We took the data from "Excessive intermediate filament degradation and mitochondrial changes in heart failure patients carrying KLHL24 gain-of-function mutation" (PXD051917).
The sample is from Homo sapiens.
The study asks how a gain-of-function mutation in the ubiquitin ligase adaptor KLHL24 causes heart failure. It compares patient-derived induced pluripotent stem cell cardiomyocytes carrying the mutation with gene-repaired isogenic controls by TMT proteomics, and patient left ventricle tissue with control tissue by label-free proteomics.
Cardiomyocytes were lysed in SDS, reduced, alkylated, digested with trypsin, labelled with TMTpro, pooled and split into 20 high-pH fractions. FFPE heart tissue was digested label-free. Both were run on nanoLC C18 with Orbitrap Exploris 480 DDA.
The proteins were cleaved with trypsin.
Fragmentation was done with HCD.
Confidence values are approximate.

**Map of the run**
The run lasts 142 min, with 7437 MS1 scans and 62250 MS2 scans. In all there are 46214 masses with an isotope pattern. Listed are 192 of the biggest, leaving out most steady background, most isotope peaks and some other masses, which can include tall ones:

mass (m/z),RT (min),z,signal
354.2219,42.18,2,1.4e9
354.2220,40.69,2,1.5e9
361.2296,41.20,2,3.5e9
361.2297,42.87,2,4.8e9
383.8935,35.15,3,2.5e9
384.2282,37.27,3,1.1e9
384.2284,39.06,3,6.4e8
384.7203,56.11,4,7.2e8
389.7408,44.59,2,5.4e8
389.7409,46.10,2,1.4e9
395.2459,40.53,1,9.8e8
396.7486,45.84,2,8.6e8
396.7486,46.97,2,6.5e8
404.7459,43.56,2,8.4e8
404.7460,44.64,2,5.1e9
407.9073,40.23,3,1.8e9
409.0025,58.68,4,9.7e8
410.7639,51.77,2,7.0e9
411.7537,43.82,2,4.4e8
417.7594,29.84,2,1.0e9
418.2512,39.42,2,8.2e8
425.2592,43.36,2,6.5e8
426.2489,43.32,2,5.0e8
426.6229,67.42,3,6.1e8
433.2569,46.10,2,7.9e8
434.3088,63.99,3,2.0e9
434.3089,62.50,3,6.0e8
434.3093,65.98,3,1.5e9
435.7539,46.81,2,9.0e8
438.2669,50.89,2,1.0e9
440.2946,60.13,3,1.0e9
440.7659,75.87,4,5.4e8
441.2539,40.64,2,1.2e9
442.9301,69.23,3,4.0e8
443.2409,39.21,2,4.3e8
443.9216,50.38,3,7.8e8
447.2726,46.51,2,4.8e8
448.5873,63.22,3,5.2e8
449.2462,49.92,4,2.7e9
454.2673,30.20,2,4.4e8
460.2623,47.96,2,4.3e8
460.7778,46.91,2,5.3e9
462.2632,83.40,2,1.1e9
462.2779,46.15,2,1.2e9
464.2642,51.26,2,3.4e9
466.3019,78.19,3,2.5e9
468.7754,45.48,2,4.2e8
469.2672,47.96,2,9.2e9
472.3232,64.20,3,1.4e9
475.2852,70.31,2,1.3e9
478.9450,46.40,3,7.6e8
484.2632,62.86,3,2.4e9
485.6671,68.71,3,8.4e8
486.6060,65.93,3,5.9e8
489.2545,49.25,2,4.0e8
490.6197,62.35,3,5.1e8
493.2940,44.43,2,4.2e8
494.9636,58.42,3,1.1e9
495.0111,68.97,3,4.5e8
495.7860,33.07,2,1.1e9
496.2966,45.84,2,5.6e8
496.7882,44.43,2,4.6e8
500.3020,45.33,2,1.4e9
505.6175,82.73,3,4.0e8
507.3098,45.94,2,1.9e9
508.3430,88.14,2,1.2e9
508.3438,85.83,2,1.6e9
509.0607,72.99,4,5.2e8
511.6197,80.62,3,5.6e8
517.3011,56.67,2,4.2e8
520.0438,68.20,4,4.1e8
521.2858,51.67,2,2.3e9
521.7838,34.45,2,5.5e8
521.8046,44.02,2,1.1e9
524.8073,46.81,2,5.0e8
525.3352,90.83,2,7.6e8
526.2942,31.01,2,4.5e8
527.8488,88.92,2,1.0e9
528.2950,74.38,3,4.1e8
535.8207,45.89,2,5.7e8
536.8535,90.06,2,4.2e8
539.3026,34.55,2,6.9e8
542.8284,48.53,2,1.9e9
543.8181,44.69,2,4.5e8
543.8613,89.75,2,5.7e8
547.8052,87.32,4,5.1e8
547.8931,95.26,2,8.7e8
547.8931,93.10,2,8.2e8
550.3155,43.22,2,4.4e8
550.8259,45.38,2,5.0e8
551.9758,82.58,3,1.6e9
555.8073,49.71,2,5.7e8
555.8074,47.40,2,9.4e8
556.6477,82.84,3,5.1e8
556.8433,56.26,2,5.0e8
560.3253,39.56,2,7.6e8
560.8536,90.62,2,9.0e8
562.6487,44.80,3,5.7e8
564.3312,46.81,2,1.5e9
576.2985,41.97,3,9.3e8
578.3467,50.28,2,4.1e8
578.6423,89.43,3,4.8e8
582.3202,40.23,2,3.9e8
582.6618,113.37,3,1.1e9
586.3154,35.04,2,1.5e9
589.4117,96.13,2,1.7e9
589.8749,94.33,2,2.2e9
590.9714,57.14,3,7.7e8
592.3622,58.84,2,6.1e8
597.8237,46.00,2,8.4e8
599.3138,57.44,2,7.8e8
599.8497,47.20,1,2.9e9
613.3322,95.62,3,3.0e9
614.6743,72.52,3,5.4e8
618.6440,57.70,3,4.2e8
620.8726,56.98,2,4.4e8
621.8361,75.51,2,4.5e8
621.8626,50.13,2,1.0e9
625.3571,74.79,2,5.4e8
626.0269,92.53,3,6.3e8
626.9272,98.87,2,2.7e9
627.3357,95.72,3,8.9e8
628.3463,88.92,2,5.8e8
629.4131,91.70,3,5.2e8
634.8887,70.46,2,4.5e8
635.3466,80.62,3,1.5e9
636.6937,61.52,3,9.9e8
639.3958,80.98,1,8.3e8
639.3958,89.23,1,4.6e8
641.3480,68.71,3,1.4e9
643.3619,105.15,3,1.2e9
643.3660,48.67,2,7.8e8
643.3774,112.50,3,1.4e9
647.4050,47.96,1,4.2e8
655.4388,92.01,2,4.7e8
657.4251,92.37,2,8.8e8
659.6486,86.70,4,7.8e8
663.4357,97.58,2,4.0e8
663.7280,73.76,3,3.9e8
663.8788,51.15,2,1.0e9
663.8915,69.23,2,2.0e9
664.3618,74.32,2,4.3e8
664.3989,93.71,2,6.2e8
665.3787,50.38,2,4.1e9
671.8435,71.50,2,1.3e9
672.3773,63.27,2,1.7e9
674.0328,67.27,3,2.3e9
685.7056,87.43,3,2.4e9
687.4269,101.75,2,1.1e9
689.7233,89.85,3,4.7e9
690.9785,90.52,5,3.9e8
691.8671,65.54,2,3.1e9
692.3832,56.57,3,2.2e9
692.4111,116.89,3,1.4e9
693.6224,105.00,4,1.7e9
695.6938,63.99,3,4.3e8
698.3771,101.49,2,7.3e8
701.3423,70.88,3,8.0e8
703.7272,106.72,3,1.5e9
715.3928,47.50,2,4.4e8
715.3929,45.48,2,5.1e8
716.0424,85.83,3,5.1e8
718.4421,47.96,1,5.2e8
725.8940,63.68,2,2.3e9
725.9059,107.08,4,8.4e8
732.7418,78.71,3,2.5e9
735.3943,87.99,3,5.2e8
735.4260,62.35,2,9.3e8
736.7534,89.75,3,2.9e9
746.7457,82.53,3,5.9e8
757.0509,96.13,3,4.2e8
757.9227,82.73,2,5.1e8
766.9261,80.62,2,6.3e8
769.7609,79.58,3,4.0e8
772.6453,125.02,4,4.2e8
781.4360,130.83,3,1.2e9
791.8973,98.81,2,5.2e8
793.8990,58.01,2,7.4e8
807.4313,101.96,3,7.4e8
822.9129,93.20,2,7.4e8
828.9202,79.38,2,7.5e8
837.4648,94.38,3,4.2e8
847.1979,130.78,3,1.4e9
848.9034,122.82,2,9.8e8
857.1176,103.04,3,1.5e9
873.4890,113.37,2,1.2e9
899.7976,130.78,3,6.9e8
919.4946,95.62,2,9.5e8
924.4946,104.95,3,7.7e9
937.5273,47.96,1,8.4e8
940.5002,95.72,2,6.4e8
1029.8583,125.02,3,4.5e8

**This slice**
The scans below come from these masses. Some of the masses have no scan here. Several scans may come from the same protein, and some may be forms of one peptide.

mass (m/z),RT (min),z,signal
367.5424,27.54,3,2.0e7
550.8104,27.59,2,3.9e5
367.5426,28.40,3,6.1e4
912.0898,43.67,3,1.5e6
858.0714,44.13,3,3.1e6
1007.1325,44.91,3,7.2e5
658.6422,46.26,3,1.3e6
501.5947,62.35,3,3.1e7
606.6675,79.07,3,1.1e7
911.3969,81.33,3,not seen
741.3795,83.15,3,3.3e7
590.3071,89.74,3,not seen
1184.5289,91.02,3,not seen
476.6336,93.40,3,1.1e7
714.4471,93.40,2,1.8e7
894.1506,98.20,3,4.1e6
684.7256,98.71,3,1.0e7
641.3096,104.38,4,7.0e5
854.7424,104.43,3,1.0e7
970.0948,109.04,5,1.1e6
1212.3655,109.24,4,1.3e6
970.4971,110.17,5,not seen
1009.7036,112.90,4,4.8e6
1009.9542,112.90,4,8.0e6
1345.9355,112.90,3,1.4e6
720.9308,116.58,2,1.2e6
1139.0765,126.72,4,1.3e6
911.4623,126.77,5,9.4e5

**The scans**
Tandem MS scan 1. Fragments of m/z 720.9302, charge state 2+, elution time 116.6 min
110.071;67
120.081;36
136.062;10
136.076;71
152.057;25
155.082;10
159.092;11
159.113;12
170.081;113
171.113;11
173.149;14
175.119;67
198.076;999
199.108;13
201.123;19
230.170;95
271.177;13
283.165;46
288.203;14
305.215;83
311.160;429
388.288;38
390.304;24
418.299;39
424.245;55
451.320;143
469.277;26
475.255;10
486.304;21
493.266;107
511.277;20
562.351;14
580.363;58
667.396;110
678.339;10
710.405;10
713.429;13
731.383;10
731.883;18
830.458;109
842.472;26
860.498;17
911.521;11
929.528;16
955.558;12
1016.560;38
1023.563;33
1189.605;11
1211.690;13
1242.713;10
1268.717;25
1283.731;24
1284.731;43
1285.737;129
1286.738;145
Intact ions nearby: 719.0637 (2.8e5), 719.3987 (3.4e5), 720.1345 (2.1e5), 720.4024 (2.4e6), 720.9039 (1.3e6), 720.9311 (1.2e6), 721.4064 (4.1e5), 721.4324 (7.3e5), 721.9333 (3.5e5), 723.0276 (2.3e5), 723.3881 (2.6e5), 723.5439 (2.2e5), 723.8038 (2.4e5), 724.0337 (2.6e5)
Annotated peaks: 175.119 y1 +R, 288.203 y2 +L, 486.304 y4 +PT, 713.429 y7 +GGL, 860.498 y8 +F, 1023.563 y9 +Y, 418.299 b1 +(+304.21)-I, 842.472 b5, 955.558 b6 +L, 271.177 y2-NH3, 469.277 y4-NH3, 390.304 a1, 120.081 immonium F, 136.076 immonium Y, 305.215 intact tag
Best candidate: (+304.21)-IYFGGLPTLR
Confidence: very likely
Protein: Laminin subunit alpha-2 (LAMA2, P24043)

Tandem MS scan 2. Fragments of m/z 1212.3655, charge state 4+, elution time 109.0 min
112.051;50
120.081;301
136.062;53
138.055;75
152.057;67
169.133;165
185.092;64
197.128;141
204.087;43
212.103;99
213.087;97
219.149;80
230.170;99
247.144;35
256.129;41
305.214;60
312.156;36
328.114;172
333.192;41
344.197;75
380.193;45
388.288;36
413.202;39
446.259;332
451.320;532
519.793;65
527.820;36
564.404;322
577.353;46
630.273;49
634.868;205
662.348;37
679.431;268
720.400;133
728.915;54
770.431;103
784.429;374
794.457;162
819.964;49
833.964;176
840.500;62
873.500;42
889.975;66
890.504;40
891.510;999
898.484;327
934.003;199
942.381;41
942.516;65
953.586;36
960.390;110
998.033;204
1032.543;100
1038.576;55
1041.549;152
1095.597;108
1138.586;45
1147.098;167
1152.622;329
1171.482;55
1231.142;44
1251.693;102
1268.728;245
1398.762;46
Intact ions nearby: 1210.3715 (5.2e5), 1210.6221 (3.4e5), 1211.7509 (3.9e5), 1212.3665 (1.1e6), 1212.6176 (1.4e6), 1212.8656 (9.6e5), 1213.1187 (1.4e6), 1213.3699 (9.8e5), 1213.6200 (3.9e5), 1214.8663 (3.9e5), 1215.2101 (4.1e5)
Annotated peaks: 451.320 y1 +K(+304.21), 564.404 y2 +L, 679.431 y3 +D, 794.457 y4 +D, 891.510 y5 +P, 446.259 y5++, 1038.576 y6 +F, 519.793 y6++, 1095.597 y7 +G, 1152.622 y8 +G, 1251.693 y9 +V, 1398.762 y10 +F, 840.500 b4, 953.586 b5 +L, 527.820 b6++ +T, 577.353 b7++ +V, 1268.728 b8 +D, 634.868 b8++, 720.400 b10++ +GN, 784.429 b11++ +Q, 833.964 b12++ +V, 898.484 b13++ +E, 934.003 b14++ +A, 998.033 b15++ +Q, 1041.549 b16++ +S, 1147.098 b18++ +PN, 1231.142 b20++ +PA, 873.500 y5-H2O, 889.975 b13-NH3++, 1032.543 b16-H2O++, 1138.586 b18-NH3++, 169.133 int. PV-CO, 185.092 int. SP, 197.128 int. PV, 212.103 int. PN, 213.087 int. DP, 219.149 int. VF-CO, 247.144 int. VF, 256.129 int. PAS, 312.156 int. DPV, 328.114 int. PDD, 344.197 int. PVF, 380.193 int. PNPA, 120.081 immonium F, 305.214 intact tag
Best candidate: (+304.21)-HRIELTVDGNQVEAQSPNPASTSADTNDPVFVGGFPDDLK(+304.21)
Confidence: near certain
Protein: Laminin subunit alpha-2 (LAMA2, P24043)

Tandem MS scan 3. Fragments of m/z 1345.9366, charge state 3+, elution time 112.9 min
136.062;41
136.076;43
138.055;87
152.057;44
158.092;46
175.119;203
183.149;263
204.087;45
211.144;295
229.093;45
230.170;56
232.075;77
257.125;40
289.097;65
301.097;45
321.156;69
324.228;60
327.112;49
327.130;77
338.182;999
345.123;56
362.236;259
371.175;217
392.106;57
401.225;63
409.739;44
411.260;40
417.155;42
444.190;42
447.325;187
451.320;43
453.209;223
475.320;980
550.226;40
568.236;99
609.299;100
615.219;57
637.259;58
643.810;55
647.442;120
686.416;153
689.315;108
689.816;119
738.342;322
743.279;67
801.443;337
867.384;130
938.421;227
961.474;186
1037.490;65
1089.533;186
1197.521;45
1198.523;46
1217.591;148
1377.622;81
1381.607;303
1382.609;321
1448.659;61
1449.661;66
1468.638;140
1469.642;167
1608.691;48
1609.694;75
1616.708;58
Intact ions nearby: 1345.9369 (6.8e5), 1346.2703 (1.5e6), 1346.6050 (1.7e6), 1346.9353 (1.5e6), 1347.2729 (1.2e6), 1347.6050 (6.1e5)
Annotated peaks: 175.119 y1 +R, 338.182 y2 +Y, 453.209 y3 +D, 568.236 y4 +D, 738.342 y6 +GL, 867.384 y7 +E, 938.421 y8 +A, 1037.490 y9 +V, 1197.521 y10 +C(+57.02), 1381.607 y12 +PS, 1468.638 y13 +S, 362.236 b1 +(+304.21)-G, 475.320 b2 +L, 686.416 b4 +PN, 801.443 b5 +D, 961.474 b6 +C(+57.02), 1089.533 b7 +Q, 1217.591 b8 +Q, 1377.622 b9 +C(+57.02), 1448.659 b10 +A, 1608.691 b11 +C(+57.02), 158.092 y1-NH3, 321.156 y2-NH3, 550.226 y4-H2O, 447.325 a2, 183.149 int. LP-CO, 211.144 int. LP, 229.093 int. NN, 232.075 int. C(+57.02)A, 257.125 int. QQ, 289.097 int. C(+57.02)Q, 324.228 int. PLI, 327.112 int. PSC(+57.02)-H2O, 327.130 int. PND, 345.123 int. PSC(+57.02), 371.175 int. C(+57.02)PL, 392.106 int. C(+57.02)AC(+57.02), 411.260 int. PLIS, 417.155 int. C(+57.02)QQ, 444.190 int. PSC(+57.02)V, 615.219 int. PNDC(+57.02)Q, 743.279 int. PNDC(+57.02)QQ, 136.076 immonium Y, 1198.523 y10 isotope, 1382.609 y12 isotope, 1449.661 b10 isotope, 1469.642 y13 isotope, 1609.694 b11 isotope
Best candidate: (+304.21)-GLPNDC(+57.02)QQC(+57.02)AC(+57.02)PLISSSNNFSPSC(+57.02)VAEGLDDYR
Confidence: near certain
Protein: Laminin subunit alpha-2 (LAMA2, P24043)

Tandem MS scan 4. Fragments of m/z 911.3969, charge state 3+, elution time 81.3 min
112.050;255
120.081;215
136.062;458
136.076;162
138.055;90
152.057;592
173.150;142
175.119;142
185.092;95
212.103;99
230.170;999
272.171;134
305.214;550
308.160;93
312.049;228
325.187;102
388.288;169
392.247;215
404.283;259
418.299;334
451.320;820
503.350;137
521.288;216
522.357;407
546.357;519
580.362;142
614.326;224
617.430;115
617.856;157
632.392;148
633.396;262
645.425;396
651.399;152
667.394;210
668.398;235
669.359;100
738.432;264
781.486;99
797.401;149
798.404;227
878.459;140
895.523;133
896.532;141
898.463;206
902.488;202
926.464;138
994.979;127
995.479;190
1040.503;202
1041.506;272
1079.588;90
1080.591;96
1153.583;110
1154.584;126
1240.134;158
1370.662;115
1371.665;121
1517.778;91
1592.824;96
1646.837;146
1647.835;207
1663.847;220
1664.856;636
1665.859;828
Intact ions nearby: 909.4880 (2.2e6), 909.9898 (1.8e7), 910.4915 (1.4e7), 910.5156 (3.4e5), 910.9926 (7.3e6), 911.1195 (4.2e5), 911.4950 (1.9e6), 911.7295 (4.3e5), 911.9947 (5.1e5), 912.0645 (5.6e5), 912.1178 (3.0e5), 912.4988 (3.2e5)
Annotated peaks: 451.320 y1 +K(+304.21), 522.357 y2 +A, 651.399 y3 +E, 738.432 y4 +S, 898.463 y5 +C(+57.02), 212.103 b2 +NP, 325.187 b3 +L, 308.160 b3-NH3, 120.081 immonium F, 136.076 immonium Y, 305.214 intact tag
Best candidate: NPLGC(+57.02)SSC(+57.02)YC(+57.02)FGTTTQC(+57.02)SEAK(+304.21)
Confidence: very likely
Protein: Laminin subunit alpha-2 (LAMA2, P24043)

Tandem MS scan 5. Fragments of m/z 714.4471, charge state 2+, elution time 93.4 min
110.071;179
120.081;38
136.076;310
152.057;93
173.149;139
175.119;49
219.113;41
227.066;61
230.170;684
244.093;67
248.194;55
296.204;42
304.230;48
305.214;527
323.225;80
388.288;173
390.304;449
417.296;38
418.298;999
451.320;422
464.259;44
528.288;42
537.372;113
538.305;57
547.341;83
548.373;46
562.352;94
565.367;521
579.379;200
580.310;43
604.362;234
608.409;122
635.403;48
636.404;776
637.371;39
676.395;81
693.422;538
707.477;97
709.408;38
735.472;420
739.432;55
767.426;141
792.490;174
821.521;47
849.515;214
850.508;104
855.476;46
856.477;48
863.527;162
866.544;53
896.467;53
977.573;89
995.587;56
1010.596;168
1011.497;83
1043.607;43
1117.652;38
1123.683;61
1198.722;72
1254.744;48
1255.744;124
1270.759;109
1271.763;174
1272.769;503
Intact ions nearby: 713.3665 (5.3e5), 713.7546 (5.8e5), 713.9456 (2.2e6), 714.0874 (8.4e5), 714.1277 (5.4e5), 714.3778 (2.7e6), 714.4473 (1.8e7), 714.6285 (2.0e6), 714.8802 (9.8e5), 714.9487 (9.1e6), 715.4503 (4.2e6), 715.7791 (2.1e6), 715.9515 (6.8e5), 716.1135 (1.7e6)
Annotated peaks: 451.320 y1 +K(+304.21), 579.379 y2 +Q, 693.422 y3 +N, 792.490 y4 +V, 863.527 y5 +A, 1010.596 y6 +F, 418.298 b1 +(+304.21)-L, 565.367 b2 +F, 636.404 b3 +A, 735.472 b4 +V, 849.515 b5 +N, 977.573 b6 +Q, 562.352 y2-NH3, 676.395 y3-NH3, 390.304 a1, 537.372 a2, 608.409 a3, 707.477 a4, 821.521 a5, 219.113 int. FA, 120.081 immonium F, 305.214 intact tag
Best candidate: (+304.21)-LFAVNQK(+304.21)
Confidence: near certain
Protein: Laminin subunit alpha-2 (LAMA2, P24043)

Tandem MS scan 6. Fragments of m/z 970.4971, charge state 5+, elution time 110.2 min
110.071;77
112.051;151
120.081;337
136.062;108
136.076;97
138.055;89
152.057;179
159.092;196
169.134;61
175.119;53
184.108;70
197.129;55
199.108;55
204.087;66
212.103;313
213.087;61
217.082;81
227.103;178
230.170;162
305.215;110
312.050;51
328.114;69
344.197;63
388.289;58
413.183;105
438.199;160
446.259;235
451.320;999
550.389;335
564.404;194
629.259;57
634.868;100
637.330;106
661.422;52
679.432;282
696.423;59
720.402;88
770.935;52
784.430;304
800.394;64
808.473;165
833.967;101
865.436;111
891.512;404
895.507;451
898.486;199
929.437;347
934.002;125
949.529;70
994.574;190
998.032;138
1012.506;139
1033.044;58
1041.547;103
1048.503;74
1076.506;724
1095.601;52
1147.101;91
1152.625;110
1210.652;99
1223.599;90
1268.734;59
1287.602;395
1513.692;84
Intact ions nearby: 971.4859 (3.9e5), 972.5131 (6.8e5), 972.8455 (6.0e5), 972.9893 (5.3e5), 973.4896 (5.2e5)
Annotated peaks: 451.320 y1 +K(+304.21), 564.404 y2 +L, 679.432 y3 +D, 891.512 y5 +PD, 446.259 y5++, 1095.601 y7 +GF, 1152.625 y8 +G, 1268.734 b8, 634.868 b8++, 720.402 b10++ +GN, 784.430 b11++ +Q, 833.967 b12++ +V, 898.486 b13++ +E, 934.002 b14++ +A, 998.032 b15++ +Q, 1041.547 b16++ +S, 1147.101 b18++ +PN, 661.422 y3-H2O, 1033.044 b16-NH3++, 328.114 int. PDD, 344.197 int. PVF, 110.071 immonium H, 120.081 immonium F, 305.215 intact tag
Best candidate: (+304.21)-HRIELTVDGNQVEAQSPNPASTSADTNDPVFVGGFPDDLK(+304.21) as its M+2 isotope
Confidence: very likely
Protein: Laminin subunit alpha-2 (LAMA2, P24043)

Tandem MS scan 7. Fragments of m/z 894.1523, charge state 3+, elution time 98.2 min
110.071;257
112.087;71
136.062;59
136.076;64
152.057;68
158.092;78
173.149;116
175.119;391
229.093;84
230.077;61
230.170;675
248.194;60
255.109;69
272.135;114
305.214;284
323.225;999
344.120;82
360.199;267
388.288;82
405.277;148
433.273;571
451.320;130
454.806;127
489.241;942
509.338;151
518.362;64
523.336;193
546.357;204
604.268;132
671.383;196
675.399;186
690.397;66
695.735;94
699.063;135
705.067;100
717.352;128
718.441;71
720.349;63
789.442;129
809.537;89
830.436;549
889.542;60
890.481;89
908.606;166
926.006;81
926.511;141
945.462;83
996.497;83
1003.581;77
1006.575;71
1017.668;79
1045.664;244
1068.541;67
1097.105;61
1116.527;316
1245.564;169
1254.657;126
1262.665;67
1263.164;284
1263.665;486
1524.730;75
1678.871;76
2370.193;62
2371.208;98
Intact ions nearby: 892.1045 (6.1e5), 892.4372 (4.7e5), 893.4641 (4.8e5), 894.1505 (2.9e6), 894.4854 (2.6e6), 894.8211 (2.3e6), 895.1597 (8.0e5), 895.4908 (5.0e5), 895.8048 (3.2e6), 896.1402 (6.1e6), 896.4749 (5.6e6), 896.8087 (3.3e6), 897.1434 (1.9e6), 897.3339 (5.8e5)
Annotated peaks: 175.119 y1 +R, 360.199 y3 +AN, 489.241 y4 +E, 604.268 y5 +D, 717.352 y6 +L, 830.436 y7 +I, 945.462 y8 +D, 1116.527 y10 +GN, 1245.564 y11 +E, 433.273 b1 +(+304.21)-Q, 546.357 b2 +I, 675.399 b3 +E, 789.442 b4 +N, 1003.581 b6 +TL, 718.441 b7++ +K(+304.21), 926.006 b11++, 158.092 y1-NH3, 272.135 y2-NH3, 405.277 a1, 518.362 a2, 230.077 int. ND, 112.087 immonium R-NH3, 305.214 intact tag, 926.511 b11++ isotope
Best candidate: (+304.21)-QIENTLK(+304.21)EGNDILDEANR
Confidence: near certain
Protein: Laminin subunit alpha-2 (LAMA2, P24043)

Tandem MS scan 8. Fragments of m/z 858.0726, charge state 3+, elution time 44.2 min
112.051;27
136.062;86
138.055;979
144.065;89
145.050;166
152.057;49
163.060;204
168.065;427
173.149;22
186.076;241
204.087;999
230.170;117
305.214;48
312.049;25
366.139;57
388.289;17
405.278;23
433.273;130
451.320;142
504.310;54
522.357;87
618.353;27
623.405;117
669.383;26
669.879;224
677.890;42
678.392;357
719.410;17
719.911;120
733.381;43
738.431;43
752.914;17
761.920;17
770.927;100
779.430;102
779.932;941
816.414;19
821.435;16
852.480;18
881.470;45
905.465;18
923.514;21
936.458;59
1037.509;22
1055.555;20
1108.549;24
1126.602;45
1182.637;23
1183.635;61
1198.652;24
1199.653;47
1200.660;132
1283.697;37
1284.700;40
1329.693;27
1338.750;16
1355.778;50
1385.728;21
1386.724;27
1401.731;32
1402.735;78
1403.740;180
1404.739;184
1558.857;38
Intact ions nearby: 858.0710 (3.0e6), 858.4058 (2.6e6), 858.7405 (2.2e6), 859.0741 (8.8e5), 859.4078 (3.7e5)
Annotated peaks: 451.320 y1 +K(+304.21), 522.357 y2 +A, 623.405 y3 +T, 738.431 y4 +D, 852.480 y5 +N, 923.514 y6 +A, 433.273 b1 +(+304.21)-Q, 504.310 b2 +A, 618.353 b3 +N, 733.381 b4 +D, 905.465 b6 +TA, 816.414 b5-H2O, 405.278 a1, 138.055 HexNAc fragment oxonium, 144.065 HexNAc fragment oxonium, 168.065 HexNAc-2H2O oxonium, 186.076 HexNAc-H2O oxonium, 204.087 HexNAc oxonium, 366.139 HexHexNAc oxonium, 678.392 Y0++, 779.932 Y1++, 881.470 Y2++, 1355.778 Y0, 1558.857 Y1, 305.214 intact tag
Best candidate: (+304.21)-QAN(+1216.42)DTAK(+304.21)
Confidence: very likely
Protein: Laminin subunit alpha-2 (LAMA2, P24043)

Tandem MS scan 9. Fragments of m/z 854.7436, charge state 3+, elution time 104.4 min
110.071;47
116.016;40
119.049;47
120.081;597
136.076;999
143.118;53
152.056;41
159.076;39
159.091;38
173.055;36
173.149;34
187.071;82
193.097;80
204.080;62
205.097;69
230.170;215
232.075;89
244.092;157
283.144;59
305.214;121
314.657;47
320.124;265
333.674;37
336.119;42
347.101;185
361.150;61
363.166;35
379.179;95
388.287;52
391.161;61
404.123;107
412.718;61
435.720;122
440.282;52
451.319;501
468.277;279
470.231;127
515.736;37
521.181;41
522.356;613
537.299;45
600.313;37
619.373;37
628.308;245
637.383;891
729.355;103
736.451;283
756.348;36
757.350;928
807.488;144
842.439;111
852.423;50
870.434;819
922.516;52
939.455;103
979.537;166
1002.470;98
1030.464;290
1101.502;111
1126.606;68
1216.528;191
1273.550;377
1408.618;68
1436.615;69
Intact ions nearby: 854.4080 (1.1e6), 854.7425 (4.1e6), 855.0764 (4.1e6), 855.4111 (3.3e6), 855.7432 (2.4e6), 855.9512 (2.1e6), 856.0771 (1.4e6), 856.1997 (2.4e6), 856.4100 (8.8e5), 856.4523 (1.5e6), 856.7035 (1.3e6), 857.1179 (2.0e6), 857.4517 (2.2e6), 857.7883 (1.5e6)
Annotated peaks: 451.319 y1 +K(+304.21), 522.356 y2 +A, 637.383 y3 +D, 736.451 y4 +V, 807.488 y5 +A, 922.516 y6 +D, 979.537 y7 +G, 1126.606 y8 +F, 468.277 b1 +(+304.21)-Y, 628.308 b2 +C(+57.02), 757.350 b3 +E, 870.434 b4 +L, 1030.464 b5 +C(+57.02), 1101.502 b6 +A, 1216.528 b7 +D, 1273.550 b8 +G, 1436.615 b9 +Y, 619.373 y3-H2O, 852.423 b4-H2O, 440.282 a1, 600.313 a2, 729.355 a3, 842.439 a4, 1002.470 a5, 1408.618 a9, 159.076 int. AD-CO, 173.055 int. DG, 187.071 int. AD, 204.080 int. C(+57.02)A-CO, 205.097 int. FG, 232.075 int. C(+57.02)A, 244.092 int. ADG, 320.124 int. FGD, 336.119 int. DGY, 347.101 int. C(+57.02)AD, 391.161 int. FGDA, 404.123 int. C(+57.02)ADG, 120.081 immonium F, 136.076 immonium Y, 305.214 intact tag
Best candidate: (+304.21)-YC(+57.02)ELC(+57.02)ADGYFGDAVDAK(+304.21)
Confidence: near certain
Protein: Laminin subunit alpha-2 (LAMA2, P24043)

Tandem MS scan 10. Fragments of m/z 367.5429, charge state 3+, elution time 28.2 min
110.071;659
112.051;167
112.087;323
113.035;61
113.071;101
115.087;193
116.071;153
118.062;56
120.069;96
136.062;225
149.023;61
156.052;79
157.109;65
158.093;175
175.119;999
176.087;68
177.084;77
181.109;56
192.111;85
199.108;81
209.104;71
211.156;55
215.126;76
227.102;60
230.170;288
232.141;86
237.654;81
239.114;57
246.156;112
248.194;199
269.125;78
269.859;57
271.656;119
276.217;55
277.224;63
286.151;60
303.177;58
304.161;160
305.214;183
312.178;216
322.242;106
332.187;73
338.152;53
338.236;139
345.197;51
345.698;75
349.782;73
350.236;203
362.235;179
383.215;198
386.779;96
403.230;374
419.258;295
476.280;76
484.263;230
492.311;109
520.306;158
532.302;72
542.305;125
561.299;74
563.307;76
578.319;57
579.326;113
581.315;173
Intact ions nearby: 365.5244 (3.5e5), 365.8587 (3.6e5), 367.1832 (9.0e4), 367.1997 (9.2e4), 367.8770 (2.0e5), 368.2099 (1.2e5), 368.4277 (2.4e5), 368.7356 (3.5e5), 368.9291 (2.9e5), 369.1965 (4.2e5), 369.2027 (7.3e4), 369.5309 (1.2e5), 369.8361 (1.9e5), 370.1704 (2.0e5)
Annotated peaks: 175.119 y1 +R, 246.156 y2 +A, 383.215 y3 +H, 192.111 y3++, 484.263 y4 +T, 581.315 y5 +P, 362.235 b1 +(+304.21)-G, 419.258 b2 +G, 520.306 b3 +T, 157.109 y1-H2O, 158.093 y1-NH3, 563.307 y5-H2O, 492.311 a3, 110.071 immonium H, 112.087 immonium R-NH3, 305.214 intact tag
Best candidate: (+304.21)-GGTPTHAR
Confidence: near certain
Protein: Laminin subunit alpha-2 (LAMA2, P24043)

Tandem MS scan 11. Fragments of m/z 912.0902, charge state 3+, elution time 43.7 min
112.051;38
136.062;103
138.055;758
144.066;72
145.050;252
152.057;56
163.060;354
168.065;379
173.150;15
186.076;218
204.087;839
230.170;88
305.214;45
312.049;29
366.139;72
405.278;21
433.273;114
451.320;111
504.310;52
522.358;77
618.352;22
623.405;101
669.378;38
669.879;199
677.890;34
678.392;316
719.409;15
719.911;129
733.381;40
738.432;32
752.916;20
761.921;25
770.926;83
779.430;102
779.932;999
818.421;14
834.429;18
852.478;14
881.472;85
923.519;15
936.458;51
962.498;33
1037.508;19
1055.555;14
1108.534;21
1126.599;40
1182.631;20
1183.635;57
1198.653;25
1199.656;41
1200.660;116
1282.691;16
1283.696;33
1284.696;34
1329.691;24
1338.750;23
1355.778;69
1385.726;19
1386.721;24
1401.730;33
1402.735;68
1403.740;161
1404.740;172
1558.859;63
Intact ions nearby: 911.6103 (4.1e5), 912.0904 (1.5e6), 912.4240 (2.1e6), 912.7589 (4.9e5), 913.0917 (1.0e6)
Annotated peaks: 451.320 y1 +K(+304.21), 522.358 y2 +A, 623.405 y3 +T, 738.432 y4 +D, 852.478 y5 +N, 923.519 y6 +A, 433.273 b1 +(+304.21)-Q, 504.310 b2 +A, 618.352 b3 +N, 733.381 b4 +D, 834.429 b5 +T, 405.278 a1, 138.055 HexNAc fragment oxonium, 144.066 HexNAc fragment oxonium, 168.065 HexNAc-2H2O oxonium, 186.076 HexNAc-H2O oxonium, 204.087 HexNAc oxonium, 366.139 HexHexNAc oxonium, 678.392 Y0++, 779.932 Y1++, 881.472 Y2++, 962.498 Y3++, 1355.778 Y0, 1558.859 Y1, 305.214 intact tag
Best candidate: (+304.21)-QAN(+1378.48)DTAK(+304.21)
Confidence: very likely
Protein: Laminin subunit alpha-2 (LAMA2, P24043)

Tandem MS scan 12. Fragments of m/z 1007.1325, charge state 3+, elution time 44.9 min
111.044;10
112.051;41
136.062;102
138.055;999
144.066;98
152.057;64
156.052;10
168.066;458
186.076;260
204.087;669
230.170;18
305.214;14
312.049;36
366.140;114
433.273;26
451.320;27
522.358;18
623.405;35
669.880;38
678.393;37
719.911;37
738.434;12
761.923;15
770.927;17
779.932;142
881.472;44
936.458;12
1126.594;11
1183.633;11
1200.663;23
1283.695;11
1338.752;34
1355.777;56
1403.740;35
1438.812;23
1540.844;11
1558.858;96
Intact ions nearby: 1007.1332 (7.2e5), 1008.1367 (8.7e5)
Annotated peaks: 451.320 y1 +K(+304.21), 522.358 y2 +A, 623.405 y3 +T, 738.434 y4 +D, 433.273 b1 +(+304.21)-Q, 138.055 HexNAc fragment oxonium, 144.066 HexNAc fragment oxonium, 168.066 HexNAc-2H2O oxonium, 186.076 HexNAc-H2O oxonium, 204.087 HexNAc oxonium, 366.140 HexHexNAc oxonium, 678.393 Y0++, 779.932 Y1++, 881.472 Y2++, 1355.777 Y0, 1558.858 Y1, 305.214 intact tag
Best candidate: (+304.21)-QAN(+1663.61)DTAK(+304.21)
Confidence: very likely
Protein: Laminin subunit alpha-2 (LAMA2, P24043)

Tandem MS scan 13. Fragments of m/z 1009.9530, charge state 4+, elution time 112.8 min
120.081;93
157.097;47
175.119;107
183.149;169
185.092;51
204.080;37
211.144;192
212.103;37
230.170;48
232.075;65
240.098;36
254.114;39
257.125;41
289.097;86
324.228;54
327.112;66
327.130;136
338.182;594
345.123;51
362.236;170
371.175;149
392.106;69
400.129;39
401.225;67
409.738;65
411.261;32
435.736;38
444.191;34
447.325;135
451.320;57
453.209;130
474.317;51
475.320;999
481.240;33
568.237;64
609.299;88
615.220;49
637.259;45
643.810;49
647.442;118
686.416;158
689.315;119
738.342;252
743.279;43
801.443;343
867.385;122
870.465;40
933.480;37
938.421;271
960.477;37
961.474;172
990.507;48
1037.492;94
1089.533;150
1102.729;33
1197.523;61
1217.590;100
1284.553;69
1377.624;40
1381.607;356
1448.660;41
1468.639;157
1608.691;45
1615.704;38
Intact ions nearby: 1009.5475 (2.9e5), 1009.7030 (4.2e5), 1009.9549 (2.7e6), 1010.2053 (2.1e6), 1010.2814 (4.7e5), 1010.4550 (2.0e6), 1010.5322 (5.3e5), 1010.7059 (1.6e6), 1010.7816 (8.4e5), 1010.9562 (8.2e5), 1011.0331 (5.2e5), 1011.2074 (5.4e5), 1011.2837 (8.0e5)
Annotated peaks: 175.119 y1 +R, 338.182 y2 +Y, 453.209 y3 +D, 568.237 y4 +D, 738.342 y6 +GL, 867.385 y7 +E, 938.421 y8 +A, 1037.492 y9 +V, 1197.523 y10 +C(+57.02), 1284.553 y11 +S, 1381.607 y12 +P, 1468.639 y13 +S, 1615.704 y14 +F, 362.236 b1 +(+304.21)-G, 475.320 b2 +L, 686.416 b4 +PN, 801.443 b5 +D, 961.474 b6 +C(+57.02), 1089.533 b7 +Q, 1217.590 b8 +Q, 1377.624 b9 +C(+57.02), 1448.660 b10 +A, 1608.691 b11 +C(+57.02), 447.325 a2, 933.480 a6, 157.097 int. SP-CO, 183.149 int. LP-CO, 185.092 int. SP, 204.080 int. C(+57.02)A-CO, 211.144 int. LP, 212.103 int. PN, 232.075 int. C(+57.02)A, 257.125 int. QQ, 289.097 int. C(+57.02)Q, 324.228 int. PLI, 327.112 int. PSC(+57.02)-H2O, 327.130 int. PND, 345.123 int. PSC(+57.02), 371.175 int. C(+57.02)PL, 392.106 int. C(+57.02)AC(+57.02), 411.261 int. PLIS, 444.191 int. PSC(+57.02)V, 615.220 int. PNDC(+57.02)Q, 743.279 int. PNDC(+57.02)QQ, 120.081 immonium F
Best candidate: (+304.21)-GLPNDC(+57.02)QQC(+57.02)AC(+57.02)PLISSSNNFSPSC(+57.02)VAEGLDDYR as its M+1 isotope
Confidence: very likely
Protein: Laminin subunit alpha-2 (LAMA2, P24043)

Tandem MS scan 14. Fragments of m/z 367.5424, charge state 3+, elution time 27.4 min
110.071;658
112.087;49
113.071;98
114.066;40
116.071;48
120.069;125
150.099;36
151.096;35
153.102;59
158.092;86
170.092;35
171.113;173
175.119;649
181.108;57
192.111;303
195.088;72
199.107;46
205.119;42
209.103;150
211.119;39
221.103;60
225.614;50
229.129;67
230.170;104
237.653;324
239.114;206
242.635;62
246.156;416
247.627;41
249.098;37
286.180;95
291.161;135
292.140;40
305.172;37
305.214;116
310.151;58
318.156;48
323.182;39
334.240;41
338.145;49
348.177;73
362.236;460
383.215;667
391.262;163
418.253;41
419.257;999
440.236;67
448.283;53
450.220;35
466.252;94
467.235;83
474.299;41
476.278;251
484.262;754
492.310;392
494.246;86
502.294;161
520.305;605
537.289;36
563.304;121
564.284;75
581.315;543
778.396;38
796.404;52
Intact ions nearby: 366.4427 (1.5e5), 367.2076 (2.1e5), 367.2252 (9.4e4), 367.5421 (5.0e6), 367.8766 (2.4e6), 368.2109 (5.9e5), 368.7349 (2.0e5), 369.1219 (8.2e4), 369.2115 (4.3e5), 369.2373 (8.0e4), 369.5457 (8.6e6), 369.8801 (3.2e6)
Same precursor as scan 10. The peaks in common include that scan's b2, b3, y1, y2, y3, y3++, y4 and y5.
Annotated peaks: 175.119 y1 +R, 246.156 y2 +A, 383.215 y3 +H, 192.111 y3++, 484.262 y4 +T, 242.635 y4++, 581.315 y5 +P, 291.161 y5++, 362.236 b1 +(+304.21)-G, 419.257 b2 +G, 520.305 b3 +T, 158.092 y1-NH3, 229.129 y2-NH3, 466.252 y4-H2O, 467.235 y4-NH3, 563.304 y5-H2O, 564.284 y5-NH3, 502.294 b3-H2O, 334.240 a1, 391.262 a2, 492.310 a3, 171.113 int. TP-CO, 181.108 int. HA-CO, 199.107 int. TP, 209.103 int. HA, 211.119 int. TH-CO, 221.103 int. TH-H2O, 239.114 int. TH, 292.140 int. THA-H2O, 310.151 int. THA, 110.071 immonium H, 112.087 immonium R-NH3, 305.214 intact tag
Best candidate: (+304.21)-GGTPTHAR
Confidence: near certain
Protein: Laminin subunit alpha-2 (LAMA2, P24043)

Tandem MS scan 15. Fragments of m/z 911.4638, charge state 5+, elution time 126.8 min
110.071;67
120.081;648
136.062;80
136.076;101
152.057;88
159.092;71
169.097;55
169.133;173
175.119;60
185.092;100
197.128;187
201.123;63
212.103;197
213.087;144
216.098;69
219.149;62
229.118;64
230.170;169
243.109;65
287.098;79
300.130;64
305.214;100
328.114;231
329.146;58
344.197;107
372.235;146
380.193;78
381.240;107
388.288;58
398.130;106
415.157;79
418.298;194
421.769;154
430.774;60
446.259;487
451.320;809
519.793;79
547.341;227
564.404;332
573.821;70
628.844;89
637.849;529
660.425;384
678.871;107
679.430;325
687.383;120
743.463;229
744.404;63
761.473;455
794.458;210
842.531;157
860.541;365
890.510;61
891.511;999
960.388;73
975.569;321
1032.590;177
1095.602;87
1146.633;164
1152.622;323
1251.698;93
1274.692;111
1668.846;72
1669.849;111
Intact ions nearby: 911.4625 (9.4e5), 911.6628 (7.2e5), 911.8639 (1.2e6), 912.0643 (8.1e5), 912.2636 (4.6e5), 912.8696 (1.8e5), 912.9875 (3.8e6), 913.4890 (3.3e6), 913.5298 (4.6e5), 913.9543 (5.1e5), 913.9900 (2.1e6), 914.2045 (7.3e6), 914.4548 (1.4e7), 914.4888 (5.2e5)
Against scan 2, this peptide measures about 293.15 Da lighter. The peaks in common include scan 2's y3, y4, y5, y5++, y6++, y7, y8 and y9. Moved by the same mass: scan 2's b4 to 547.341 (b2 here), b5 to 660.425 (b3 here), b8 to 975.569 (b6 here).
Annotated peaks: 451.320 y1 +K(+304.21), 564.404 y2 +L, 679.430 y3 +D, 794.458 y4 +D, 891.511 y5 +P, 446.259 y5++, 519.793 y6++ +F, 1095.602 y7 +G, 1152.622 y8 +G, 1251.698 y9 +V, 418.298 b1 +(+304.21)-I, 547.341 b2 +E, 660.425 b3 +L, 761.473 b4 +T, 860.541 b5 +V, 975.569 b6 +D, 1032.590 b7 +G, 1146.633 b8 +N, 1274.692 b9 +Q, 743.463 b4-H2O, 842.531 b5-H2O, 169.097 int. PA, 169.133 int. PV-CO, 185.092 int. SP, 197.128 int. PV, 201.123 int. TV, 212.103 int. PN, 213.087 int. DP, 216.098 int. QS, 229.118 int. VE, 243.109 int. NQ, 287.098 int. DGN, 300.130 int. GNQ, 328.114 int. PDD, 329.146 int. EAQ, 344.197 int. PVF, 380.193 int. PNPA, 415.157 int. DGNQ, 120.081 immonium F, 305.214 intact tag
Best candidate: (+304.21)-IELTVDGNQVEAQSPNPASTSADTNDPVFVGGFPDDLK(+304.21)
Confidence: very likely
Protein: Laminin subunit alpha-2 (LAMA2, P24043)

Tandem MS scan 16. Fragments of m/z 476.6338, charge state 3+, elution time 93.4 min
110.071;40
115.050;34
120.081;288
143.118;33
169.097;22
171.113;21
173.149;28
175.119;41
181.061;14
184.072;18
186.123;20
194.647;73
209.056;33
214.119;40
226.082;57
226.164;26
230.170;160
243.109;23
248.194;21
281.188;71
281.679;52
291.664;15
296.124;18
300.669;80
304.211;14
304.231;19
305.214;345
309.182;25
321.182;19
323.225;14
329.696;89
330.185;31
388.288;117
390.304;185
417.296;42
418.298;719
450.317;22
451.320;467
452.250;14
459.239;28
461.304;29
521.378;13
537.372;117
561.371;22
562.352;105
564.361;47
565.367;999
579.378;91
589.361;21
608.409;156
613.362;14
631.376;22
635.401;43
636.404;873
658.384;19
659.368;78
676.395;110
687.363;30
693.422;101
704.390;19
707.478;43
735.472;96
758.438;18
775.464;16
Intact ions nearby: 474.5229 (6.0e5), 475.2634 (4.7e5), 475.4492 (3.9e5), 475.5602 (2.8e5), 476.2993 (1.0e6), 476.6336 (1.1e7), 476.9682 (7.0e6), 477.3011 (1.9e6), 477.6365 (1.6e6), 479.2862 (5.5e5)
Same neutral mass as scan 5, in a different charge state and at about the same time. Shared peaks include scan 5's b1, b2, b3, b4, y1, y2 and y3.
Annotated peaks: 451.320 y1 +K(+304.21), 226.164 y1++, 579.378 y2 +Q, 693.422 y3 +N, 418.298 b1 +(+304.21)-L, 565.367 b2 +F, 636.404 b3 +A, 735.472 b4 +V, 561.371 y2-H2O, 562.352 y2-NH3, 281.679 y2-NH3++, 676.395 y3-NH3, 775.464 y4-NH3, 390.304 a1, 537.372 a2, 608.409 a3, 707.478 a4, 143.118 int. AV-CO, 171.113 int. AV, 186.123 int. VN-CO, 214.119 int. VN, 243.109 int. NQ, 120.081 immonium F, 305.214 intact tag
Best candidate: (+304.21)-LFAVNQK(+304.21)
Confidence: near certain
Protein: Laminin subunit alpha-2 (LAMA2, P24043)

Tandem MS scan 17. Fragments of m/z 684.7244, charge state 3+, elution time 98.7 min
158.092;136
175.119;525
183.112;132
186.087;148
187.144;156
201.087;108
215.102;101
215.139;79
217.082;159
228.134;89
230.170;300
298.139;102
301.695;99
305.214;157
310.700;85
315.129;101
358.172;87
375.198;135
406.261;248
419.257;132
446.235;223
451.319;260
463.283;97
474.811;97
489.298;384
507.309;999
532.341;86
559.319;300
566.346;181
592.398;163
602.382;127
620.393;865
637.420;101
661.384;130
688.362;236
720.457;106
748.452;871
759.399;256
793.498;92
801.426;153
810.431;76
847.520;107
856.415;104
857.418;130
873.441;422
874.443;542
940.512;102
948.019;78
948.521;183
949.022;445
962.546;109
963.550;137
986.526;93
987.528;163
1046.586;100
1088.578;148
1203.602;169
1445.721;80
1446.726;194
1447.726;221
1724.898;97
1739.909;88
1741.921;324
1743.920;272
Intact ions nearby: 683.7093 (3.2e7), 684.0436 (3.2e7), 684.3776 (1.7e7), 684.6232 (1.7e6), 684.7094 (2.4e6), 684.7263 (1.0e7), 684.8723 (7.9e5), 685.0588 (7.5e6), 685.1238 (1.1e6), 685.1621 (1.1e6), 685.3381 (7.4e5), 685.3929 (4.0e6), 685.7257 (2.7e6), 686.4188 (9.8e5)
Annotated peaks: 451.319 y1 +K(+304.21), 566.346 y2 +D, 474.811 y5++ +RLI, 419.257 b1 +(+304.21)-N, 532.341 b2 +L, 661.384 b3 +E, 801.426 b11++, 305.214 intact tag
Best candidate: (+304.21)-NLEQEADRLIDK(+304.21)
Confidence: very likely
Protein: Laminin subunit alpha-2 (LAMA2, P24043)
Likely also present: (+304.21)-TTLQVDTLNAELAAER (3+), giving 175.119 y1, 375.198 y3, 446.235 y4, 507.309 b2, 559.319 y5, 620.393 b3, 688.362 y6, 748.452 b4, 759.399 y7, 847.520 b5, 873.441 y8, 962.546 b6, 986.526 y9

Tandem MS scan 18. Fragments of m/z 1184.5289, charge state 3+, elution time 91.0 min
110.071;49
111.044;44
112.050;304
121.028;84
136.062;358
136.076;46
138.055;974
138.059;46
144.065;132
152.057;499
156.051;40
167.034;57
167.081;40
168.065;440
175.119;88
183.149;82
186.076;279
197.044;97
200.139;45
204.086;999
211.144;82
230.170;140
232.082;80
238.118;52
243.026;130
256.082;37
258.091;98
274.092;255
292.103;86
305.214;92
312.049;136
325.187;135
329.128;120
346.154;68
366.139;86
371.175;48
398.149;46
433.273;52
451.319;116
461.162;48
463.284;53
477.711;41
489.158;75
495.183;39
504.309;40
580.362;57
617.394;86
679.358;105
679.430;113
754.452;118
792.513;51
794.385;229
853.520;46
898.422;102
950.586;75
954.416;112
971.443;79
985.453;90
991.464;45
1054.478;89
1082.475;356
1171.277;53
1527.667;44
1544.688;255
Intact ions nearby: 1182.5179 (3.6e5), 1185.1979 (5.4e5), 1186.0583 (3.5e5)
Annotated peaks: 175.119 y1 +R, 898.422 y7, 985.453 y8 +S, 1544.688 y13, 463.284 b2 +(+304.21)-GT, 679.358 b4 +SE, 794.385 b5 +D, 954.416 b6 +C(+57.02), 1082.475 b7 +Q, 1527.667 y13-NH3, 1054.478 a7, 110.071 immonium H, 305.214 intact tag
Best candidate: (+304.21)-GTSEDC(+57.02)QPC(+57.02)AC(+57.02)PLNIPSNNFSPTC(+57.02)HLDR
Confidence: very likely
Protein: Laminin subunit alpha-2 (LAMA2, P24043)

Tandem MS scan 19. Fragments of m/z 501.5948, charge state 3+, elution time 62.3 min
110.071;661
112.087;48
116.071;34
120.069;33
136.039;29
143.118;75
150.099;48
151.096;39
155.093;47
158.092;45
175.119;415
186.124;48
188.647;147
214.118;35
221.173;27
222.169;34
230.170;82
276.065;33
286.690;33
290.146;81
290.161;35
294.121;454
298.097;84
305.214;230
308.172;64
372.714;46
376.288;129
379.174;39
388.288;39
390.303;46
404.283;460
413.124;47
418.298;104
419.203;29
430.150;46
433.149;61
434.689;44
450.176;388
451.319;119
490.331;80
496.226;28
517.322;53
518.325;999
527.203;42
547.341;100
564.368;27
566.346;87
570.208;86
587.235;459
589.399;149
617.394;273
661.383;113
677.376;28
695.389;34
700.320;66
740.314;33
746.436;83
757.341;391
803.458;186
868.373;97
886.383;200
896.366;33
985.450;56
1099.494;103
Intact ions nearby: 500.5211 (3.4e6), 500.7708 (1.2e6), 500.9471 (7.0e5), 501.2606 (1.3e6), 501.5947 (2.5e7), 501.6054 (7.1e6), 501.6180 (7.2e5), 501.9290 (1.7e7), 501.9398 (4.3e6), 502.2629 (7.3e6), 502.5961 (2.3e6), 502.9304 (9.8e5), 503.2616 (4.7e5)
Annotated peaks: 175.119 y1 +R, 290.146 y2 +D, 450.176 y3 +C(+57.02), 587.235 y4 +H, 294.121 y4++, 700.320 y5 +I, 757.341 y6 +G, 379.174 y6++, 886.383 y7 +E, 985.450 y8 +V, 1099.494 y9 +N, 404.283 b1 +(+304.21)-V, 518.325 b2 +N, 617.394 b3 +V, 746.436 b4 +E, 803.458 b5 +G, 158.092 y1-NH3, 433.149 y3-NH3, 570.208 y4-NH3, 740.314 y6-NH3, 868.373 y7-H2O, 434.689 y7-H2O++, 376.288 a1, 490.331 a2, 589.399 a3, 186.124 int. NV-CO, 214.118 int. NV, 276.065 int. C(+57.02)D, 298.097 int. HC(+57.02), 308.172 int. GIH, 413.124 int. HC(+57.02)D, 110.071 immonium H, 112.087 immonium R-NH3, 305.214 intact tag
Best candidate: (+304.21)-VNVEGIHC(+57.02)DR
Confidence: near certain
Protein: Laminin subunit alpha-2 (LAMA2, P24043)

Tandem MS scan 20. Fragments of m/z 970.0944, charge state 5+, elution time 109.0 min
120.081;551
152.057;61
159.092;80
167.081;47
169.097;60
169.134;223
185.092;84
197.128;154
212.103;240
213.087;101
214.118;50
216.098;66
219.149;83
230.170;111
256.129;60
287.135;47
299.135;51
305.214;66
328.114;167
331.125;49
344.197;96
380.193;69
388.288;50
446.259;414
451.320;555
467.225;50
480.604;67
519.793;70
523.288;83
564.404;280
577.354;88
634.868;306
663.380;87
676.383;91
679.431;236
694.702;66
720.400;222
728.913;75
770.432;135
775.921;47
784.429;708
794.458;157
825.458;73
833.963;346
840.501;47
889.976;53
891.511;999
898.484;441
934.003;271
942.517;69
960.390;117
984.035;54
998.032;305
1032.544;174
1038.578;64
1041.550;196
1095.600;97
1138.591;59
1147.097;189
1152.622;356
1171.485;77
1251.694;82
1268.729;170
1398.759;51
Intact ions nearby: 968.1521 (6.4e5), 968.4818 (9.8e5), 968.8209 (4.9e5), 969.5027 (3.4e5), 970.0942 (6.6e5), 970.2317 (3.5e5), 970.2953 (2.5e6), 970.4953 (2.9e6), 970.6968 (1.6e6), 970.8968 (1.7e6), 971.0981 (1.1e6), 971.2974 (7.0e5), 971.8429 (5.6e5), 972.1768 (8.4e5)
The same neutral mass as scan 2, in a different charge state and at about the same time. The peaks in common include scan 2's y5, y5++, y6, y6++, y7, y8, y9 and y10.
Annotated peaks: 451.320 y1 +K(+304.21), 564.404 y2 +L, 679.431 y3 +D, 794.458 y4 +D, 891.511 y5 +P, 446.259 y5++, 1038.578 y6 +F, 519.793 y6++, 1095.600 y7 +G, 1152.622 y8 +G, 1251.694 y9 +V, 1398.759 y10 +F, 840.501 b4, 577.354 b7++ +LTV, 1268.729 b8 +D, 634.868 b8++, 663.380 b9++ +G, 720.400 b10++ +N, 480.604 b10+++, 784.429 b11++ +Q, 523.288 b11+++, 833.963 b12++ +V, 898.484 b13++ +E, 934.003 b14++ +A, 998.032 b15++ +Q, 1041.550 b16++ +S, 694.702 b16+++, 1147.097 b18++ +PN, 775.921 b11-NH3++, 825.458 b12-NH3++, 889.976 b13-NH3++, 1032.544 b16-H2O++, 1138.591 b18-NH3++, 167.081 int. SP-H2O, 169.097 int. PA, 169.134 int. PV-CO, 185.092 int. SP, 197.128 int. PV, 212.103 int. PN, 213.087 int. DP, 214.118 int. VGG, 216.098 int. QS, 256.129 int. PAS, 287.135 int. AQS, 299.135 int. SPN, 328.114 int. PDD, 331.125 int. DTN, 344.197 int. PVF, 380.193 int. PNPA, 467.225 int. PNPAS, 120.081 immonium F, 305.214 intact tag
Best candidate: (+304.21)-HRIELTVDGNQVEAQSPNPASTSADTNDPVFVGGFPDDLK(+304.21)
Confidence: near certain
Protein: Laminin subunit alpha-2 (LAMA2, P24043)

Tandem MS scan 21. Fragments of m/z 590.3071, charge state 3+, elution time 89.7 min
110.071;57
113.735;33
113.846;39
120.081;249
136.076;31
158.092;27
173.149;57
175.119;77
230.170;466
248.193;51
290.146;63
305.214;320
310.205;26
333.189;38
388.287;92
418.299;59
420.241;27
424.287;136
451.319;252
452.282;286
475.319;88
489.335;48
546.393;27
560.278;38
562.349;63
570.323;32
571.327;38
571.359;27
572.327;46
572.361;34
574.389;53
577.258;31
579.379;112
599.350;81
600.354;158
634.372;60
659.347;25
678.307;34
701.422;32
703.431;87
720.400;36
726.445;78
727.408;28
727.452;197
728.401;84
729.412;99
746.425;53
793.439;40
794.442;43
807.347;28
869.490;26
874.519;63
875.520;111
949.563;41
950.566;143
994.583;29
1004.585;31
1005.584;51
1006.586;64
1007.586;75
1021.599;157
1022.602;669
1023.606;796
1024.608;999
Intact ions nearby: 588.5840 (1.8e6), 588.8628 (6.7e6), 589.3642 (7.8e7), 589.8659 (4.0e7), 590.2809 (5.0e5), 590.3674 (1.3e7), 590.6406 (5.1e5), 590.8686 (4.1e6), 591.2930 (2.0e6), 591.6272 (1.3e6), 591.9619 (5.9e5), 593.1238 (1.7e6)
Annotated peaks: 175.119 y1 +R, 560.278 y5, 659.347 y6 +V, 418.299 b1 +(+304.21)-I, 634.372 b3 +SE, 158.092 y1-NH3, 305.214 intact tag
Best candidate: (+304.21)-ISEISM(+15.99)EVAEQGR
Confidence: very likely
Protein: Laminin subunit alpha-2 (LAMA2, P24043)

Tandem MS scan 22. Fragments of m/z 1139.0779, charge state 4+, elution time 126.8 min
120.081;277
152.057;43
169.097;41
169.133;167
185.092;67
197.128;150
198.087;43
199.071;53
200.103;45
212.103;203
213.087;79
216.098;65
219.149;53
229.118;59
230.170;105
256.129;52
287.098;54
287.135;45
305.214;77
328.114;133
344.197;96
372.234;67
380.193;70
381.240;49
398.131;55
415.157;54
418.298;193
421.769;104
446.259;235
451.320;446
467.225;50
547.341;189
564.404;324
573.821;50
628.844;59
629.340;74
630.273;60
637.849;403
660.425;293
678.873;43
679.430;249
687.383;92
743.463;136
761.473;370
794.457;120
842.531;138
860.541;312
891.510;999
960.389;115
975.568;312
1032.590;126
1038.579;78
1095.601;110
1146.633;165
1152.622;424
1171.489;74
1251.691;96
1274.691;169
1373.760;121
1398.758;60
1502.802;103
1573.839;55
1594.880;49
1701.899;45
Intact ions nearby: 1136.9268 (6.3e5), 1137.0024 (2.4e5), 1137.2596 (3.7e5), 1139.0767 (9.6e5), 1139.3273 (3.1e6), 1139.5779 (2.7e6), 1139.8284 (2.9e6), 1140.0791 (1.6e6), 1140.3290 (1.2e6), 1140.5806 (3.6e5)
Same neutral mass as scan 15, in a different charge state and at about the same time. The peaks in common include that scan's y2, y3, y4, y5, y5++, y7, y8 and y9.
Annotated peaks: 451.320 y1 +K(+304.21), 564.404 y2 +L, 679.430 y3 +D, 794.457 y4 +D, 891.510 y5 +P, 446.259 y5++, 1038.579 y6 +F, 1095.601 y7 +G, 1152.622 y8 +G, 1251.691 y9 +V, 1398.758 y10 +F, 1594.880 y12 +PV, 418.298 b1 +(+304.21)-I, 547.341 b2 +E, 660.425 b3 +L, 761.473 b4 +T, 860.541 b5 +V, 975.568 b6 +D, 1032.590 b7 +G, 1146.633 b8 +N, 1274.691 b9 +Q, 1373.760 b10 +V, 1502.802 b11 +E, 1573.839 b12 +A, 1701.899 b13 +Q, 743.463 b4-H2O, 842.531 b5-H2O, 169.097 int. PA, 169.133 int. PV-CO, 185.092 int. SP, 197.128 int. PV, 198.087 int. QS-H2O, 200.103 int. AQ, 212.103 int. PN, 213.087 int. DP, 216.098 int. QS, 229.118 int. VE, 256.129 int. PAS, 287.098 int. DGN, 287.135 int. AQS, 328.114 int. PDD, 344.197 int. PVF, 380.193 int. PNPA, 415.157 int. DGNQ, 467.225 int. PNPAS, 120.081 immonium F, 305.214 intact tag
Best candidate: (+304.21)-IELTVDGNQVEAQSPNPASTSADTNDPVFVGGFPDDLK(+304.21)
Confidence: near certain
Protein: Laminin subunit alpha-2 (LAMA2, P24043)

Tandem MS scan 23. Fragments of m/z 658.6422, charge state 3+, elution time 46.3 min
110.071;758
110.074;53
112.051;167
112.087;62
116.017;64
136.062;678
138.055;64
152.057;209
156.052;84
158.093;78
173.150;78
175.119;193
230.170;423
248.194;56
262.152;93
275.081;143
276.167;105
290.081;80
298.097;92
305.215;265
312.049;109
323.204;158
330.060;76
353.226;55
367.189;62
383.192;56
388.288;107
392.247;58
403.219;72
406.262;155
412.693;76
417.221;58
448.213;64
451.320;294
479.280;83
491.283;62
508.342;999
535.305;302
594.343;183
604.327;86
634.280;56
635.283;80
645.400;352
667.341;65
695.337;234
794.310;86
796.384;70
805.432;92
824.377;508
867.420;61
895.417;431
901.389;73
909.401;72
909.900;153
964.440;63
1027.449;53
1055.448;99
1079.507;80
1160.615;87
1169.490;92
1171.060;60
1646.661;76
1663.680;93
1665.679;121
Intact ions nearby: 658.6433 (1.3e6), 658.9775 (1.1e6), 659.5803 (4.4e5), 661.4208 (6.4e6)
Annotated peaks: 451.320 y1 +K(+304.21), 508.342 y2 +G, 645.400 y3 +H, 323.204 y3++, 805.432 y4 +C(+57.02), 403.219 y4++, 1079.507 y6 +C(+57.02)N, 406.262 b1 +(+304.21)-T, 535.305 b2 +E, 695.337 b3 +C(+57.02), 824.377 b4 +E, 895.417 b5 +A, 1055.448 b6 +C(+57.02), 1169.490 b7 +N, 667.341 a3, 796.384 a4, 867.420 a5, 1027.449 a6, 275.081 int. C(+57.02)N, 290.081 int. EC(+57.02), 298.097 int. C(+57.02)H, 110.071 immonium H, 305.215 intact tag
Best candidate: (+304.21)-TEC(+57.02)EAC(+57.02)NC(+57.02)HGK(+304.21)
Confidence: near certain
Protein: Laminin subunit alpha-2 (LAMA2, P24043)

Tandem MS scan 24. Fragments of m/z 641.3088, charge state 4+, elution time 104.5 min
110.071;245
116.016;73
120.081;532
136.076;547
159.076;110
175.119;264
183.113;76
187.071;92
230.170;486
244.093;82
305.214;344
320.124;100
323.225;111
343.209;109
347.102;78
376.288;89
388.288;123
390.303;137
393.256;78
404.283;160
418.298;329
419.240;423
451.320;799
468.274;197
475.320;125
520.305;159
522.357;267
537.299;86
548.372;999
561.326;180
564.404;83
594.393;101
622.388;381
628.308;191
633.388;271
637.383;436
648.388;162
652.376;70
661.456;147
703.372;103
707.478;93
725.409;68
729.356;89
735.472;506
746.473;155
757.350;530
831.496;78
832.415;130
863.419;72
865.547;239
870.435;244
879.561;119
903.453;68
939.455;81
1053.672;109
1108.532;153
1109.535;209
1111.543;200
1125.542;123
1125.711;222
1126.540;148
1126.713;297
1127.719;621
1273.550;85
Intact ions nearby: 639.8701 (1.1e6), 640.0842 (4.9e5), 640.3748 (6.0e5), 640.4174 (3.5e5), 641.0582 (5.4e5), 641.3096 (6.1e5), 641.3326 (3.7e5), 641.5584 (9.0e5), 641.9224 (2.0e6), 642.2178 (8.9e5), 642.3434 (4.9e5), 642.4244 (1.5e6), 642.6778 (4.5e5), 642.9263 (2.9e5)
Same neutral mass as scan 9, at another charge and at about the same time. Shared peaks include that scan's b1, b2, b3, b4, b8, y1, y2 and y3.
Annotated peaks: 451.320 y1 +K(+304.21), 522.357 y2 +A, 637.383 y3 +D, 468.274 b1 +(+304.21)-Y, 628.308 b2 +C(+57.02), 757.350 b3 +E, 870.435 b4 +L, 1273.550 b8, 729.356 a3, 244.093 int. ADG, 320.124 int. FGD, 347.102 int. C(+57.02)AD, 120.081 immonium F, 136.076 immonium Y, 305.214 intact tag
Best candidate: (+304.21)-YC(+57.02)ELC(+57.02)ADGYFGDAVDAK(+304.21)
Confidence: near certain
Protein: Laminin subunit alpha-2 (LAMA2, P24043)

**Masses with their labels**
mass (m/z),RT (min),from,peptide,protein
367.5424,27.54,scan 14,(+304.21)-GGTPTHAR,LAMA2
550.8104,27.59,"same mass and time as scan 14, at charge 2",(+304.21)-GGTPTHAR,LAMA2
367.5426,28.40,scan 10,(+304.21)-GGTPTHAR,LAMA2
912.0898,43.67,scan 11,(+304.21)-QAN(+1378.48)DTAK(+304.21),LAMA2
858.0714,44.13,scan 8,(+304.21)-QAN(+1216.42)DTAK(+304.21),LAMA2
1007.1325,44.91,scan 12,(+304.21)-QAN(+1663.61)DTAK(+304.21),LAMA2
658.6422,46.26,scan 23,(+304.21)-TEC(+57.02)EAC(+57.02)NC(+57.02)HGK(+304.21),LAMA2
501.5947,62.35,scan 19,(+304.21)-VNVEGIHC(+57.02)DR,LAMA2
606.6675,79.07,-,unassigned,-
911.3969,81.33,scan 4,NPLGC(+57.02)SSC(+57.02)YC(+57.02)FGTTTQC(+57.02)SEAK(+304.21),LAMA2
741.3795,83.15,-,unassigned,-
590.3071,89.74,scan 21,(+304.21)-ISEISM(+15.99)EVAEQGR,LAMA2
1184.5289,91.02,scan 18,(+304.21)-GTSEDC(+57.02)QPC(+57.02)AC(+57.02)PLNIPSNNFSPTC(+57.02)HLDR,LAMA2
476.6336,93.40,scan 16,(+304.21)-LFAVNQK(+304.21),LAMA2
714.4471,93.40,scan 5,(+304.21)-LFAVNQK(+304.21),LAMA2
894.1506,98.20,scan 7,(+304.21)-QIENTLK(+304.21)EGNDILDEANR,LAMA2
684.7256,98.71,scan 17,(+304.21)-NLEQEADRLIDK(+304.21),LAMA2
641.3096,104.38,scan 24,(+304.21)-YC(+57.02)ELC(+57.02)ADGYFGDAVDAK(+304.21),LAMA2
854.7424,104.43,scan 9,(+304.21)-YC(+57.02)ELC(+57.02)ADGYFGDAVDAK(+304.21),LAMA2
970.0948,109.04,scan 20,(+304.21)-HRIELTVDGNQVEAQSPNPASTSADTNDPVFVGGFPDDLK(+304.21),LAMA2
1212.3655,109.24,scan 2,(+304.21)-HRIELTVDGNQVEAQSPNPASTSADTNDPVFVGGFPDDLK(+304.21),LAMA2
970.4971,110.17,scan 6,(+304.21)-HRIELTVDGNQVEAQSPNPASTSADTNDPVFVGGFPDDLK(+304.21) as its M+2 isotope,LAMA2
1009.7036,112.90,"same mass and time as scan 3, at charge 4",(+304.21)-GLPNDC(+57.02)QQC(+57.02)AC(+57.02)PLISSSNNFSPSC(+57.02)VAEGLDDYR,LAMA2
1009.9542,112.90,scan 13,(+304.21)-GLPNDC(+57.02)QQC(+57.02)AC(+57.02)PLISSSNNFSPSC(+57.02)VAEGLDDYR as its M+1 isotope,LAMA2
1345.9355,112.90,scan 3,(+304.21)-GLPNDC(+57.02)QQC(+57.02)AC(+57.02)PLISSSNNFSPSC(+57.02)VAEGLDDYR,LAMA2
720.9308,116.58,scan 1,(+304.21)-IYFGGLPTLR,LAMA2
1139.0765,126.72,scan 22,(+304.21)-IELTVDGNQVEAQSPNPASTSADTNDPVFVGGFPDDLK(+304.21),LAMA2
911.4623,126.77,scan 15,(+304.21)-IELTVDGNQVEAQSPNPASTSADTNDPVFVGGFPDDLK(+304.21),LAMA2

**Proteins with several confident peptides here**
- Scans 1, 2, 3, 4, 5, 6, 7, 8, 9, 10, 11, 12, 13, 14, 15, 16, 17, 18, 19, 20, 21, 22, 23 and 24: 15 peptides of Laminin subunit alpha-2 (LAMA2, P24043). These scans cover residues 339-349, 799-826, 897-913, 1138-1147, 1159-1179, 1278-1285, 1354-1366, 1461-1493, 1803-1809, 1827-1844, 2043-2049, 2101-2112, 2468-2477 and 3035-3074 of its 3122 residues.